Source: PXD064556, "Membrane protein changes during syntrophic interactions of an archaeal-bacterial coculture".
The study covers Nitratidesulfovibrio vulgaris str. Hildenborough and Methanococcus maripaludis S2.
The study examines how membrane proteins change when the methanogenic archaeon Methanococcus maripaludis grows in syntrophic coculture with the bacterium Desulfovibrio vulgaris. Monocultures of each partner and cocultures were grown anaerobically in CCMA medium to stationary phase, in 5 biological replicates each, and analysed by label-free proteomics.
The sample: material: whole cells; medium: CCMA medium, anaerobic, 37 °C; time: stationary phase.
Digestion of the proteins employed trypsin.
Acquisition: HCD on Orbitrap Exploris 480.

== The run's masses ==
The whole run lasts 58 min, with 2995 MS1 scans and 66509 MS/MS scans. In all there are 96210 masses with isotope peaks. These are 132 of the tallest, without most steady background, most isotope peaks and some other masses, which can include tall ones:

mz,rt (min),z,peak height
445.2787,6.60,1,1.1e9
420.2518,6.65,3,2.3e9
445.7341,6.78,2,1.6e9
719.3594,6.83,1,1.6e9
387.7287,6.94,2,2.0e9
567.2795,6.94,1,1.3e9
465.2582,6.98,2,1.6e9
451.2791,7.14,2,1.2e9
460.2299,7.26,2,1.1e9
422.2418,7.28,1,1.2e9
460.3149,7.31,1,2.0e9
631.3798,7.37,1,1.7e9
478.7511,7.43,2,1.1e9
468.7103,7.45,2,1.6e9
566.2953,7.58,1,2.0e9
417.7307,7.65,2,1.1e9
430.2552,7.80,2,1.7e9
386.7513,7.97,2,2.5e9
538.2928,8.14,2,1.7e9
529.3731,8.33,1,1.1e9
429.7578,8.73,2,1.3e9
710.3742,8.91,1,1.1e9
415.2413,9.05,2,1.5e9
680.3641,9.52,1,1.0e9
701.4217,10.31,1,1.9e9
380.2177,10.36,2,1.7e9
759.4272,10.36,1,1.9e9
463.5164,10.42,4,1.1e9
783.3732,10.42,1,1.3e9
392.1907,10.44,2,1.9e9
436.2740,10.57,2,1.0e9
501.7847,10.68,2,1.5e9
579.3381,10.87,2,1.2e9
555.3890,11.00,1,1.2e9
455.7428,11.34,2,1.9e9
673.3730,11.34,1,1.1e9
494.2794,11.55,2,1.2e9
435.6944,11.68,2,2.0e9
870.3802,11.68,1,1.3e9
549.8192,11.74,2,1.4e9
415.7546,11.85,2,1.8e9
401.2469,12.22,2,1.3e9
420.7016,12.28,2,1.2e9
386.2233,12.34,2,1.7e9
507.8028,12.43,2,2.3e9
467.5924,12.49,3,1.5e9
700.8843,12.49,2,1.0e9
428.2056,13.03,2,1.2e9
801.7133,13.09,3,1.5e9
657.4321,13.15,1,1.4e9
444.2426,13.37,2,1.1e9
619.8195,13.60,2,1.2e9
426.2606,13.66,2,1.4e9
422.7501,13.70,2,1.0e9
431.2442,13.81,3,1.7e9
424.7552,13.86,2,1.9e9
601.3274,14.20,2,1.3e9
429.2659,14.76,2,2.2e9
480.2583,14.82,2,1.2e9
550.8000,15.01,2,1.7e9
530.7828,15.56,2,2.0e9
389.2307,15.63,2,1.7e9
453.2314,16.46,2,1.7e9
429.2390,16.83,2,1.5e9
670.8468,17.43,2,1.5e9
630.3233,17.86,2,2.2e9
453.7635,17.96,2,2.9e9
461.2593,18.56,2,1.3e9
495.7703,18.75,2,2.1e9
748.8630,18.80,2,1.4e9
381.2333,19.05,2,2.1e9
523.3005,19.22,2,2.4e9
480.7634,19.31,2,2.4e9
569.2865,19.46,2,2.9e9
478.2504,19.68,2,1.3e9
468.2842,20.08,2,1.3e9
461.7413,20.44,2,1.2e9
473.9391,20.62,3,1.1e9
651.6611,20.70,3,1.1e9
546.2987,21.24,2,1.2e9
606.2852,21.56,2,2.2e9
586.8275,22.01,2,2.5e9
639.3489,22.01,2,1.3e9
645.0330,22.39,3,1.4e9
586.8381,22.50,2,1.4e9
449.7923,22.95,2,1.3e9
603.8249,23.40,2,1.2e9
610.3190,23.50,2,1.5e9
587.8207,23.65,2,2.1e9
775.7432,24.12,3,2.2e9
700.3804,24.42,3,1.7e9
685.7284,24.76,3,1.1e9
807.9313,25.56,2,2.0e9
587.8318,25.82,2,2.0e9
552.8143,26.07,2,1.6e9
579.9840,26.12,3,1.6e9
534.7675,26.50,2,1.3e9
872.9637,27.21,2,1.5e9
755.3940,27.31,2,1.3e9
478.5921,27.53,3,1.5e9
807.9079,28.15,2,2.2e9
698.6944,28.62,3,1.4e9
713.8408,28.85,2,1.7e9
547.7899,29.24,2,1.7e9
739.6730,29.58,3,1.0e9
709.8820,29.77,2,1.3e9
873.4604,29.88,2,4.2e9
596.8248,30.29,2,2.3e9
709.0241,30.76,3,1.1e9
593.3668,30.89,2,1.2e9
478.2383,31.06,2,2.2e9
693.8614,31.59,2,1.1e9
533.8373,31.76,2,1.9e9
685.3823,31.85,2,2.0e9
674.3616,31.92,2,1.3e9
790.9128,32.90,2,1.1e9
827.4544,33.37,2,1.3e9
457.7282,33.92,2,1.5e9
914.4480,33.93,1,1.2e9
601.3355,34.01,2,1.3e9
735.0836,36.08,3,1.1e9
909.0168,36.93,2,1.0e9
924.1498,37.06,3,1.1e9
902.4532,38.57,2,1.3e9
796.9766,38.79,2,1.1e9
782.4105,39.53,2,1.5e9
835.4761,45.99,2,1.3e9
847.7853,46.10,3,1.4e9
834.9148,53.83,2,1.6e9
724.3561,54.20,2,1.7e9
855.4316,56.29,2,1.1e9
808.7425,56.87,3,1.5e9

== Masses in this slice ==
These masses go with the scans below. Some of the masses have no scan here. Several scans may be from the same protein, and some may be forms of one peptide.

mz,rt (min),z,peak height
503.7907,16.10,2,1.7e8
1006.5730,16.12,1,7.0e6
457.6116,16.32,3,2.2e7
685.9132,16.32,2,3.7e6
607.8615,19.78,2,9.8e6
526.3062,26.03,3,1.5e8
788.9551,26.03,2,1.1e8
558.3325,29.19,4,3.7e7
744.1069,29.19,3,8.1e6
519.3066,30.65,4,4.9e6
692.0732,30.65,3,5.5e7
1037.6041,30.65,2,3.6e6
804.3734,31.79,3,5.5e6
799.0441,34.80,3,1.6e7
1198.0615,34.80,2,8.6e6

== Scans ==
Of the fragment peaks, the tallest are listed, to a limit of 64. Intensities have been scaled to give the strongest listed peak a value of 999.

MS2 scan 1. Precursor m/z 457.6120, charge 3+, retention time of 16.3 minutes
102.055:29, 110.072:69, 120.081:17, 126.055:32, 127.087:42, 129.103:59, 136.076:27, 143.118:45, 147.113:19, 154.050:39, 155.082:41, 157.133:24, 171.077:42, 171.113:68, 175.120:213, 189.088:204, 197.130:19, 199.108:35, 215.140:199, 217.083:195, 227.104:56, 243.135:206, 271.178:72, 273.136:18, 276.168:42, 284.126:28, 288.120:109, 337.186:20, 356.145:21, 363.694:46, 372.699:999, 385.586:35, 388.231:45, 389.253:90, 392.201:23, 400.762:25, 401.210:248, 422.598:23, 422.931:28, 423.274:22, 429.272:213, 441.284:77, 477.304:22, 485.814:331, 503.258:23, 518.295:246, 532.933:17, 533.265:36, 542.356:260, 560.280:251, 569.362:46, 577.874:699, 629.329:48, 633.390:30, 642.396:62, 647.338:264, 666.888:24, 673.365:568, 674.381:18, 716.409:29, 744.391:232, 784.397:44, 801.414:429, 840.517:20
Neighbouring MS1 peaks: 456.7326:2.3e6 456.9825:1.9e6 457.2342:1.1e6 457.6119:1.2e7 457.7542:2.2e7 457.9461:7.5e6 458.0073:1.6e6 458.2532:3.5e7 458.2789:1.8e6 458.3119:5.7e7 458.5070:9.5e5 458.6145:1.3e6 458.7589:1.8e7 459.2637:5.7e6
Peak labels:
Imm-E 102.06
y1+ 175.12
a2+ 189.09
b2+ 217.08
b3+ 288.12
y10+++ 385.59
y6++ 400.76
y7++ 429.27
y8-NH3++ 477.30
y8++ 485.81
y9++ 542.36
y10-NH3++ 569.36
y10++ 577.87
y11-H2O++ 633.39
y11++ 642.40
y7-NH3+ 840.52
Best candidate: SEALIGKEVLRR (0.99)
Likely also present: LGPEEITR (2+, m/z 457.75): b2+ 171.11, y2+ 276.17, y3+ 389.25, y4+ 518.30, y5+ 647.34, y6+ 744.39, y7+ 801.41

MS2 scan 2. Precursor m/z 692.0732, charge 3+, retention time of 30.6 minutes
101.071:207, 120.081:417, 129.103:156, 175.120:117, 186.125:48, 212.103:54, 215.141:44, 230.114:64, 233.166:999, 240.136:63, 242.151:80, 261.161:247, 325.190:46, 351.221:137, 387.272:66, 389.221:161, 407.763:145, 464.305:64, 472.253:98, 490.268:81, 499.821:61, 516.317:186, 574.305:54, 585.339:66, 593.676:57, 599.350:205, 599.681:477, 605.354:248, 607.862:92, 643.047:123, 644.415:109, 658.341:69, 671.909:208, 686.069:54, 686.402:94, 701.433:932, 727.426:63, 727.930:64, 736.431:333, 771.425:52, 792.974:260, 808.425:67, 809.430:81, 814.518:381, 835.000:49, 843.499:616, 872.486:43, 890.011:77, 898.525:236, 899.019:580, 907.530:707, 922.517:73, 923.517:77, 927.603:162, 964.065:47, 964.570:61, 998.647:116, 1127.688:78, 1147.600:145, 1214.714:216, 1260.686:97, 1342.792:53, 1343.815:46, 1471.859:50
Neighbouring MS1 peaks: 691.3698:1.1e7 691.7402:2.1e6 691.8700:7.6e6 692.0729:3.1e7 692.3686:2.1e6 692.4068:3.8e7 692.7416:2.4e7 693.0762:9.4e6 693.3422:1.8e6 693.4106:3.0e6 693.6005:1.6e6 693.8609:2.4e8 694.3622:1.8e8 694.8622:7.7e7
Peak labels:
Imm-Q 101.07
Imm-F 120.08
y1+ 175.12
int(GK) 186.13
int(QT-H2O) 212.10
int(TI) 215.14
int(QT) 230.11
a2+ 233.17
int(IQ) 242.15
b2+ 261.16
y6++ 351.22
y3+ 387.27
b3+ 389.22
y7++ 407.76
y8++ 464.31
b4-H2O+ 472.25
b4+ 490.27
y9++ 499.82
y4+ 516.32
b10++ 574.31
b5-H2O+ 585.34
y11-NH3++ 599.35
y16+++ 605.35
y11++ 607.86
y17+++ 643.05
y5+ 644.42
y12++ 671.91
precursor-H2O+++ 686.07
precursor-NH3+++ 686.40
y6+ 701.43
y13-H2O++ 727.43
y13-H2O++ 13C 727.93
y13++ 736.43
y14++ 792.97
y7+ 814.52
y15++ 843.50
y16-H2O++ 898.53
y16-NH3++ 899.02
y16++ 907.53
y8+ 927.60
y17++ 964.07
y17++ 13C 964.57
y9+ 998.65
y10+ 1127.69
b10+ 1147.60
y11+ 1214.71
b11+ 1260.69
y13+ 1471.86
Best candidate: FIQTIEKSEALIGKEVLR (0.99)

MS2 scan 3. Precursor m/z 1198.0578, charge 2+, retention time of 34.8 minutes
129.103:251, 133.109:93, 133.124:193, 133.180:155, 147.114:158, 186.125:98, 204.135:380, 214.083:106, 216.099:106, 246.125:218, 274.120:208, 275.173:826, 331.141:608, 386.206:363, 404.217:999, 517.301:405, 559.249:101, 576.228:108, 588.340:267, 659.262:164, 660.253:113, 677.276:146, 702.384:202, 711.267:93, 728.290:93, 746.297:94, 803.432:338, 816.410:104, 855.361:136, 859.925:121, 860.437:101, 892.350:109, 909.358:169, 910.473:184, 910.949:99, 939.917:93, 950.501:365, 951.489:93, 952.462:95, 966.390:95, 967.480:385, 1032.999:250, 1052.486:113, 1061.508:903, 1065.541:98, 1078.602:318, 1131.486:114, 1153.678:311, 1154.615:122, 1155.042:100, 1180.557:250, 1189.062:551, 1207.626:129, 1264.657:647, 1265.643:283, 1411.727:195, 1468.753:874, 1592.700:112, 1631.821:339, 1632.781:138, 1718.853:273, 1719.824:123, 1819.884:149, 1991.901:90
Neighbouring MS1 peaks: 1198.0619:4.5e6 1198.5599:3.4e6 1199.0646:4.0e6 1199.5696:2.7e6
Peak labels:
y1-H2O+ 129.10
y1+ 147.11
y2-H2O+ 186.13
y2+ 204.14
int(NT) 216.10
a2+ 246.13
b2+ 274.12
y3+ 275.17
b3+ 331.14
y4-H2O+ 386.21
y4+ 404.22
y5+ 517.30
b5+ 576.23
y6+ 588.34
b6-H2O+ 659.26
b6-NH3+ 660.25
b6+ 677.28
y7+ 702.38
b7-H2O+ 746.30
y8+ 803.43
y15++ 816.41
y16++ 859.93
b8-H2O+ 909.36
b17++ 939.92
y9+ 950.50
b9-H2O+ 966.39
y18++ 967.48
y19++ 1033.00
y20-H2O++ 1052.49
y20++ 1061.51
y10+ 1078.60
precursor-H2O++ 1189.06
y11+ 1207.63
y12+ 1264.66
y13+ 1411.73
y14+ 1468.75
b14+ 1592.70
y15+ 1631.82
y16+ 1718.85
y17+ 1819.88
b18+ 1991.90
Best candidate: SWGMNTSYGFGEKFTNAIEAGK (0.99)

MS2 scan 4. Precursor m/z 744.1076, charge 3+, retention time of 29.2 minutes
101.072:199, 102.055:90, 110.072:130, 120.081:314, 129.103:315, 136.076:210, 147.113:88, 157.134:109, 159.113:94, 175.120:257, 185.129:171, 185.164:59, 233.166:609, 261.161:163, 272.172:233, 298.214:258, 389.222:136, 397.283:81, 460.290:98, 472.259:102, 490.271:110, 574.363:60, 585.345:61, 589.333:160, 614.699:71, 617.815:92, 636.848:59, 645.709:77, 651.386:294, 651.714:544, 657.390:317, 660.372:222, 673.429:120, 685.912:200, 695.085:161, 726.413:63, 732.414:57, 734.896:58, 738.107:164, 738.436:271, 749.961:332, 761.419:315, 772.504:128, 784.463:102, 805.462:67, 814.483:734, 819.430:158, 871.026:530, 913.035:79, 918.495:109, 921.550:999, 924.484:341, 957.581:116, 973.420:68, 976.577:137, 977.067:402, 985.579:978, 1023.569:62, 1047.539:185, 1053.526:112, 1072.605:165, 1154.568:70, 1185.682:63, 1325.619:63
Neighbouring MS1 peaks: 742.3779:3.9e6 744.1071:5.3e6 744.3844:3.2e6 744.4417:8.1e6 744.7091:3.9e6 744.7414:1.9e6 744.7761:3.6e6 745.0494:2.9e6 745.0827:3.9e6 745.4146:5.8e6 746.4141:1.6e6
Compared with scan 2, the neutral mass is about 156.10 Da heavier. The peaks in common include that scan's b2+, b3+, b4+ and y1+. Shifted by that mass, divided by the ion's charge: scan 2's y11++ to 685.91 (y12++ here), y12++ to 749.96 (y13++ here), y13++ to 814.48 (y14++ here), y14++ to 871.03 (y15++ here), y15++ to 921.55 (y16++ here).
Peak labels:
Imm-Q 101.07
Imm-E 102.06
Imm-F 120.08
y1+ 175.12
a2+ 233.17
b2+ 261.16
b3+ 389.22
b4-H2O+ 472.26
b4+ 490.27
b5-H2O+ 585.35
y16+++ 614.70
y17+++ 657.39
y12++ 685.91
y18+++ 695.09
precursor-H2O+++ 738.11
precursor-NH3+++ 738.44
y13++ 749.96
y14++ 814.48
y15++ 871.03
y16-NH3++ 913.04
y16++ 921.55
y17-H2O++ 976.58
y17-NH3++ 977.07
y17++ 985.58
Best candidate: FIQTIEKSEALIGKEVLRR (0.90)
Likely also present: ALIVYGSTTGNTEYTAETIAR (3+, m/z 744.38): b2+ 185.13, b3+ 298.21, b4+ 397.28, y4+ 460.29, y5+ 589.33, y6+ 660.37, y7+ 761.42, y8+ 924.48, y9+ 1053.53, y10+ 1154.57

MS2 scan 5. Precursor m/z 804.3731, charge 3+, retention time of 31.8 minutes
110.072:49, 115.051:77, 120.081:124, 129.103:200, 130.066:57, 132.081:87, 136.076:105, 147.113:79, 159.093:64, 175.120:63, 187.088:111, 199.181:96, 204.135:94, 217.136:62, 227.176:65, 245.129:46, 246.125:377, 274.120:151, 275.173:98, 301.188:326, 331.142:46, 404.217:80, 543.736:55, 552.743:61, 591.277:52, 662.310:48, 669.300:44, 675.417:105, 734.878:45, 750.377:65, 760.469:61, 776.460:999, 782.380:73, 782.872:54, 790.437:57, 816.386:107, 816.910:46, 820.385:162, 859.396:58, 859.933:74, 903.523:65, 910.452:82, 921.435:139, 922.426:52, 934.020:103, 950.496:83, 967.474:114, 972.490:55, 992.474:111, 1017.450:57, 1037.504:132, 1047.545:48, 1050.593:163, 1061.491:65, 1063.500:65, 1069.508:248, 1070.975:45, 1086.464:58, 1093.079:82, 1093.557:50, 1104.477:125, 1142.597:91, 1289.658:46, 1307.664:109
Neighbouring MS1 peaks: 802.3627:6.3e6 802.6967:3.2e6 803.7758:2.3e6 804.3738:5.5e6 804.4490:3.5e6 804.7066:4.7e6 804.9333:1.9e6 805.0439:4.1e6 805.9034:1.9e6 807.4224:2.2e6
Relative to scan 3, this peptide measures about 16.00 Da heavier. Shared peaks include that scan's b3+, y1+, y2+, y3+, y4+, y9+, y16++ and y18++. Shifted by that mass, divided by the ion's charge: that scan's y20++ to 1069.51.
Peak labels:
Imm-F 120.08
y1-H2O+ 129.10
Imm-Y 136.08
y1+ 147.11
Imm-W 159.09
y2+ 204.14
a2+ 246.13
b2+ 274.12
y3+ 275.17
b3+ 331.14
y4+ 404.22
y14++ 734.88
y16++ 859.93
y17++ 910.45
y9+ 950.50
y18++ 967.47
y20-CH4SO++ 1037.50
y20++ 1069.51
Best candidate: SWGM(ox)NTSYGFGEKFTNAIEAGK (0.99)
Likely also present: RYDSFFSNSPFAATGTATEGER (3+, m/z 804.37): y1+ 175.12, y5+ 591.28, y6+ 662.31, b5+ 669.30, y8+ 820.39, y9+ 921.44, y10+ 992.47, b8+ 1017.45, y11+ 1063.50, b9+ 1104.48

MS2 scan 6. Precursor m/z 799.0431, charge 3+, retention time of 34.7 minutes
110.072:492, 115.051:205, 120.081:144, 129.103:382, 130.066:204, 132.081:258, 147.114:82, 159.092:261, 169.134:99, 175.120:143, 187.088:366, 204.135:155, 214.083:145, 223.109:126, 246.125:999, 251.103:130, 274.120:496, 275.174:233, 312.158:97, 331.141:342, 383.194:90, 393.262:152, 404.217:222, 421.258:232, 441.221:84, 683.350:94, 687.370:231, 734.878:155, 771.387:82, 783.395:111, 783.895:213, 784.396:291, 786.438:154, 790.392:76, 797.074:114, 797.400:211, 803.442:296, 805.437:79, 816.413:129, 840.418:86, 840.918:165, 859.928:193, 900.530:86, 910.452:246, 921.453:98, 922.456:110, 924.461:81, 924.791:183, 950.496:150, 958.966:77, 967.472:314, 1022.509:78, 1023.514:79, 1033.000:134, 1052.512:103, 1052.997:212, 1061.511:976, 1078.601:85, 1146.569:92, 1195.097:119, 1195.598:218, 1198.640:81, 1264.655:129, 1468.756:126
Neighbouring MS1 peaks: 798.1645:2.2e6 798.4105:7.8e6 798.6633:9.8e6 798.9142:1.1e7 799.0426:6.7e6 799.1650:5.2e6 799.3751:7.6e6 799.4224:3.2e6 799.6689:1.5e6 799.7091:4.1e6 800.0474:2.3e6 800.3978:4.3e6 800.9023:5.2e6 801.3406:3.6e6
Same neutral mass as scan 3, at another charge and at about the same time. The peaks in common include scan 3's y10+, y12+, y14+, y15++, y16++, y18++, y19++ and y20++.
Peak labels:
Imm-F 120.08
y1-H2O+ 129.10
y1+ 147.11
Imm-W 159.09
y2+ 204.14
int(SY-CO) 223.11
a2+ 246.13
int(SY) 251.10
b2+ 274.12
y3+ 275.17
b3+ 331.14
y4+ 404.22
y14++ 734.88
y8+ 803.44
y15++ 816.41
y16++ 859.93
y17++ 910.45
y9+ 950.50
y18-NH3++ 958.97
y18++ 967.47
y19++ 1033.00
y20-H2O++ 1052.51
y20-NH3++ 1053.00
y20++ 1061.51
y10+ 1078.60
y12+ 1264.66
y14+ 1468.76
Best candidate: SWGMNTSYGFGEKFTNAIEAGK (0.99)
Likely also present: AVLHPVDAPPAEWKNPLDAFTHTLEHER (4+, m/z 798.41): y1+ 175.12, b4+ 421.26, y3+ 441.22, y5+ 683.35, y6+ 784.40, y7+ 921.45, y8+ 1022.51

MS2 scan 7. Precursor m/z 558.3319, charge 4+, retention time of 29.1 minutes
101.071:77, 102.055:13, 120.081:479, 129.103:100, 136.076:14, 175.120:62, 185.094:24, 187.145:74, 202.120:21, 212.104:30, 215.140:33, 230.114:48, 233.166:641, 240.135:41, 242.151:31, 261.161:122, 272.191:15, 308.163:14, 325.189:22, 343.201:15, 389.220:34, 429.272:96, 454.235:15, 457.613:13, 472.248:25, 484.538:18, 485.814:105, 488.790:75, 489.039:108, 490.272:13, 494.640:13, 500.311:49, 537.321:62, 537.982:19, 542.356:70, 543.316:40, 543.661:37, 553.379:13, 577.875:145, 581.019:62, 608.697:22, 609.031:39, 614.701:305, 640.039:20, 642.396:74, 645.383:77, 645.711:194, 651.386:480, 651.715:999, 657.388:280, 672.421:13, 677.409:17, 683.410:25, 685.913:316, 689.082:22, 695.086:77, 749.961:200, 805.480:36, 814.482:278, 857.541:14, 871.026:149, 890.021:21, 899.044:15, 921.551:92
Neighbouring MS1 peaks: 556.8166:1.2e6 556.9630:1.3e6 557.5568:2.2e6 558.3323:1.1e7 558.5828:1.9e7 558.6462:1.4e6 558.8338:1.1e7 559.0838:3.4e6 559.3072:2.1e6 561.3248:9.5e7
The same neutral mass as scan 4, in a different charge state and at about the same time. Shared peaks include scan 4's y12++, y13++, y14++, y15++, y16++, y16+++, y17+++ and y18+++.
Peak labels:
Imm-Q 101.07
Imm-E 102.06
Imm-F 120.08
y1+ 175.12
int(TI-CO) 187.15
int(QT-CO) 202.12
int(QT-H2O) 212.10
int(TI) 215.14
int(QT) 230.11
a2+ 233.17
int(IQ) 242.15
b2+ 261.16
y4++ 272.19
int(IQT-H2O) 325.19
int(IQT) 343.20
b3+ 389.22
y7++ 429.27
y12+++ 457.61
y8++ 485.81
b4+ 490.27
y13+++ 500.31
y9++ 542.36
y10++ 577.88
y15+++ 581.02
y16+++ 614.70
y11++ 642.40
y17+++ 657.39
y5+ 672.42
y12++ 685.91
y18+++ 695.09
y13++ 749.96
y14-H2O++ 805.48
y14++ 814.48
y7+ 857.54
y15++ 871.03
y16++ 921.55
Best candidate: FIQTIEKSEALIGKEVLRR (0.99)

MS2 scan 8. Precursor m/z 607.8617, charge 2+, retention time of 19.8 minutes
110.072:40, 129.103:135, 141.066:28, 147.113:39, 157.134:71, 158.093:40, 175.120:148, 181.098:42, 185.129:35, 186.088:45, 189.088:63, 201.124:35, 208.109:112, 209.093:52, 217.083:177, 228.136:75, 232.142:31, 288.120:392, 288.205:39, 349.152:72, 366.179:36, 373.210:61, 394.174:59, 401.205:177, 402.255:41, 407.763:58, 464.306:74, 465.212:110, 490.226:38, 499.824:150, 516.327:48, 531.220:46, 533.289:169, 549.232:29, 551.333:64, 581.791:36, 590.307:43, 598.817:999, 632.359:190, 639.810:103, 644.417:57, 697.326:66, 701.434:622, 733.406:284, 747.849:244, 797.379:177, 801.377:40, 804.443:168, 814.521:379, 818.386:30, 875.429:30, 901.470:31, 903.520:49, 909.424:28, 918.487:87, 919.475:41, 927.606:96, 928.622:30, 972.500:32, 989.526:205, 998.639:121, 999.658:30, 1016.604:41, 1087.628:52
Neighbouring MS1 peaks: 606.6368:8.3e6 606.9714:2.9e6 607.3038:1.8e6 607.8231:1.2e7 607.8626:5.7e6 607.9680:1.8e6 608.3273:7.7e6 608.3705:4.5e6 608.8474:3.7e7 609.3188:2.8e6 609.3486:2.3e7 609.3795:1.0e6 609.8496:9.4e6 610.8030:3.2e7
Against scan 1, this peptide measures about 156.11 Da lighter. The peaks in common include scan 1's b2+, b3+ and y1+. Moved by the same mass, divided by the ion's charge: that scan's y8++ to 407.76 (y7++ here), y9++ to 464.31 (y8++ here), y10++ to 499.82 (y9++ here).
Peak labels:
y1-NH3+ 158.09
y1+ 175.12
a2+ 189.09
b2+ 217.08
b3+ 288.12
y2+ 288.21
a4+ 373.21
b4+ 401.21
y7++ 407.76
y8++ 464.31
y9++ 499.82
y5+ 644.42
y6+ 701.43
y7+ 814.52
y8+ 927.61
y9+ 998.64
Best candidate: SEALIGKEVLR (0.99)
Likely also present: QPANATVMNLR (2+, m/z 607.82): y4+ 533.29, y5+ 632.36, y6+ 733.41, y7+ 804.44, y8+ 918.49, y9+ 989.53

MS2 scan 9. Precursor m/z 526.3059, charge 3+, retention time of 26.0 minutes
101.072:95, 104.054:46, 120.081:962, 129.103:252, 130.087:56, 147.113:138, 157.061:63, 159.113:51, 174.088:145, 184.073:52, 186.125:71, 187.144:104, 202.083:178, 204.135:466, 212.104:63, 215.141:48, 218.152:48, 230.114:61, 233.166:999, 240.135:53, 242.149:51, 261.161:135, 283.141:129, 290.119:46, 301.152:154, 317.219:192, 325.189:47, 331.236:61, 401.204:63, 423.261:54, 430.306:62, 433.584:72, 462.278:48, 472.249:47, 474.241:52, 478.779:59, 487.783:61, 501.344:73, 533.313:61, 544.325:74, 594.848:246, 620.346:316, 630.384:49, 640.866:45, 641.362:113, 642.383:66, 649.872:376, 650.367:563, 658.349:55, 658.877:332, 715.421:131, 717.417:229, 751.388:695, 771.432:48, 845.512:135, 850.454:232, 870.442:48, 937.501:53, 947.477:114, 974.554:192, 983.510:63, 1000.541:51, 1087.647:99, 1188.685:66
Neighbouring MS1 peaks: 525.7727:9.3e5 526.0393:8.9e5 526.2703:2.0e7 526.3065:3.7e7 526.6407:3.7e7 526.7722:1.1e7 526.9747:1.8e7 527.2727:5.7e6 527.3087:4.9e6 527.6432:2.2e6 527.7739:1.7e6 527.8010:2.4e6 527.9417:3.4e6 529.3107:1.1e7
Compared with scan 2, the neutral mass is about 497.30 Da lighter. The peaks in common include that scan's b2+. Shifted by that mass, divided by the ion's charge: scan 2's y5+ to 147.11 (y1+ here), y6+ to 204.14 (y2+ here), y7+ to 317.22 (y3+ here), y7++ to 159.11 (y3++ here), y8+ to 430.31 (y4+ here).
Peak labels:
Imm-Q 101.07
Imm-F 120.08
y1-H2O+ 129.10
y1-NH3+ 130.09
y1+ 147.11
y3++ 159.11
y2-H2O+ 186.13
int(TI-CO) 187.14
y2+ 204.14
int(QT-H2O) 212.10
int(TI) 215.14
int(QT) 230.11
a2+ 233.17
int(IQ) 242.15
b2+ 261.16
y3+ 317.22
int(SEAL) 401.20
y8++ 423.26
y4+ 430.31
y9-H2O++ 478.78
y9++ 487.78
y5+ 501.34
y10++ 544.33
y11++ 594.85
y6+ 630.38
y12-H2O++ 649.87
y12-NH3++ 650.37
y12++ 658.88
y13++ 715.42
y7+ 717.42
y8+ 845.51
y9+ 974.55
y10+ 1087.65
y11+ 1188.69
Best candidate: FIQTIEKSEALIGK (0.99)
Likely also present: NSVMSAMLAK (2+, m/z 526.27): b2+ 202.08, y2+ 218.15, b3+ 301.15, y3+ 331.24, y4+ 462.28, y5+ 533.31, y6+ 620.35, y7+ 751.39, y8+ 850.45

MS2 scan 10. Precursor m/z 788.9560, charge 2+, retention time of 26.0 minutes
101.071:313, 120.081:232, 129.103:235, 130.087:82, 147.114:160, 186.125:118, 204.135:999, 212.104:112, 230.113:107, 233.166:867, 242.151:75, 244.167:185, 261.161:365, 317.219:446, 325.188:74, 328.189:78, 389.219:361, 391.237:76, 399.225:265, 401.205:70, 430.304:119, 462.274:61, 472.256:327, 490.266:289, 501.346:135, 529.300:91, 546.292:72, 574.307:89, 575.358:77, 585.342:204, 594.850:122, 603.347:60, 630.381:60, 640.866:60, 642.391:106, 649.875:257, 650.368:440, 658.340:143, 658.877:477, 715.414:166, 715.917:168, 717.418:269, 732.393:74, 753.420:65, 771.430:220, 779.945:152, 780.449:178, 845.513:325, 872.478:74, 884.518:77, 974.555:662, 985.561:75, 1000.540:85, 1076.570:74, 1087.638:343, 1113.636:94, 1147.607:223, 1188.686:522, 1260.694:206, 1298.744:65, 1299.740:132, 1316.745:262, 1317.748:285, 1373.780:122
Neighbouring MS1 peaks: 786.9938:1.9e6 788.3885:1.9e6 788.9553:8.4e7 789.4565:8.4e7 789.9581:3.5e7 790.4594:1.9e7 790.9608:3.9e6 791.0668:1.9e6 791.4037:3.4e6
Same neutral mass as scan 9, at another charge and at about the same time. Recurring here: scan 9's y7+, y8+, y9+, y10+, y11+, y11++, y12++ and y13++.
Peak labels:
Imm-Q 101.07
Imm-F 120.08
y1-H2O+ 129.10
y1-NH3+ 130.09
y1+ 147.11
y2-H2O+ 186.13
y2+ 204.14
int(QT-H2O) 212.10
int(QT) 230.11
a2+ 233.17
int(IQ) 242.15
b2+ 261.16
y3+ 317.22
b3+ 389.22
int(SEAL) 401.21
y4+ 430.30
a4+ 462.27
b4-H2O+ 472.26
b4+ 490.27
y5+ 501.35
b10++ 574.31
a5+ 575.36
b5-H2O+ 585.34
y11++ 594.85
b5+ 603.35
y6+ 630.38
y12-H2O++ 649.88
y12-NH3++ 650.37
y12++ 658.88
y13++ 715.41
y13++ 13C 715.92
y7+ 717.42
b6+ 732.39
precursor-H2O++ 779.95
precursor-NH3++ 780.45
y8+ 845.51
y9+ 974.56
b9+ 1076.57
y10+ 1087.64
b10+ 1147.61
y11+ 1188.69
b11+ 1260.69
y12-H2O+ 1298.74
y12+ 1316.75
y12+ 13C 1317.75
b12+ 1373.78
Best candidate: FIQTIEKSEALIGK (0.99)

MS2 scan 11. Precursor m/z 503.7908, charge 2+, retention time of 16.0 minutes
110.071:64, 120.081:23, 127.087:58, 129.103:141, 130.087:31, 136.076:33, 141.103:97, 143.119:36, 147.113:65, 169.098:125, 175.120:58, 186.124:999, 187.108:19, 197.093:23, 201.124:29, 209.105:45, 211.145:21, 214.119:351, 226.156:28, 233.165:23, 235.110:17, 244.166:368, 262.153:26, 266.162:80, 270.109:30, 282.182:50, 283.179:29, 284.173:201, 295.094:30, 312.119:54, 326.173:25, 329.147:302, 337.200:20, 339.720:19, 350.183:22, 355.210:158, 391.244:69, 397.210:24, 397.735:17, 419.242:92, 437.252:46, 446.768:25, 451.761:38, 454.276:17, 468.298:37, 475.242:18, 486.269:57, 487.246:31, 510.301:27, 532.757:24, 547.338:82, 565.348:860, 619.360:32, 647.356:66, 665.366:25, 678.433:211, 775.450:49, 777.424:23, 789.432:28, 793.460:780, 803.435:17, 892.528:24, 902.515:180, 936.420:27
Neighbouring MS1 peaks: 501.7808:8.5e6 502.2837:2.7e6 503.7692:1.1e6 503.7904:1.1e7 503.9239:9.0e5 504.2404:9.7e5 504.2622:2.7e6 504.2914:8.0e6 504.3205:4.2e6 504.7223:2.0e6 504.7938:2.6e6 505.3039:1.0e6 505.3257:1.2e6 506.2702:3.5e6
Peak labels:
Imm-H 110.07
y1-H2O+ 129.10
y1-NH3+ 130.09
y1+ 147.11
a2+ 186.12
b2-NH3+ 197.09
int(AH) 209.11
int(IP) 211.15
b2+ 214.12
y2-H2O+ 266.16
int(PIA) 282.18
y5++ 283.18
y2+ 284.17
b3-NH3+ 312.12
int(DIP) 326.17
b3+ 329.15
y3-H2O+ 337.20
y6++ 339.72
y3+ 355.21
int(PIAH) 419.24
y8++ 446.77
y4+ 468.30
y5+ 565.35
y6+ 678.43
y7-H2O+ 775.45
y7+ 793.46
y8+ 892.53
Best candidate: NVDIPIAHK (0.99)

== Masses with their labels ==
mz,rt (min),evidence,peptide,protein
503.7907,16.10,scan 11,NVDIPIAHK,DUF2193 domain-containing protein (Q6LYM9)
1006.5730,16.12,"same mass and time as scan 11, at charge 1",NVDIPIAHK,DUF2193 domain-containing protein (Q6LYM9)
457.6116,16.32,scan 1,SEALIGKEVLRR,DUF2193 domain-containing protein (Q6LYM9)
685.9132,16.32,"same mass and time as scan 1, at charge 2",SEALIGKEVLRR,DUF2193 domain-containing protein (Q6LYM9)
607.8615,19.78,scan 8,SEALIGKEVLR,DUF2193 domain-containing protein (Q6LYM9)
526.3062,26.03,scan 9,FIQTIEKSEALIGK,DUF2193 domain-containing protein (Q6LYM9)
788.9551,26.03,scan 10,FIQTIEKSEALIGK,DUF2193 domain-containing protein (Q6LYM9)
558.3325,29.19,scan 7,FIQTIEKSEALIGKEVLRR,DUF2193 domain-containing protein (Q6LYM9)
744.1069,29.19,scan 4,FIQTIEKSEALIGKEVLRR,DUF2193 domain-containing protein (Q6LYM9)
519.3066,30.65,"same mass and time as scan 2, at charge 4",FIQTIEKSEALIGKEVLR,DUF2193 domain-containing protein (Q6LYM9)
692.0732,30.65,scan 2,FIQTIEKSEALIGKEVLR,DUF2193 domain-containing protein (Q6LYM9)
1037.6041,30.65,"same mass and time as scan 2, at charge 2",FIQTIEKSEALIGKEVLR,DUF2193 domain-containing protein (Q6LYM9)
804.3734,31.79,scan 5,SWGM(ox)NTSYGFGEKFTNAIEAGK,DUF2193 domain-containing protein (Q6LYM9)
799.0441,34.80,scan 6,SWGMNTSYGFGEKFTNAIEAGK,DUF2193 domain-containing protein (Q6LYM9)
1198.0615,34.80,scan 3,SWGMNTSYGFGEKFTNAIEAGK,DUF2193 domain-containing protein (Q6LYM9)

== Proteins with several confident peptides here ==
- Scans 1, 2, 3, 4, 5, 6, 7, 8, 9, 10 and 11: 7 peptides of DUF2193 domain-containing protein (MMP0961, Q6LYM9, Methanococcus maripaludis). These scans cover residues 112-130, 160-168 and 176-197 of its 499 residues.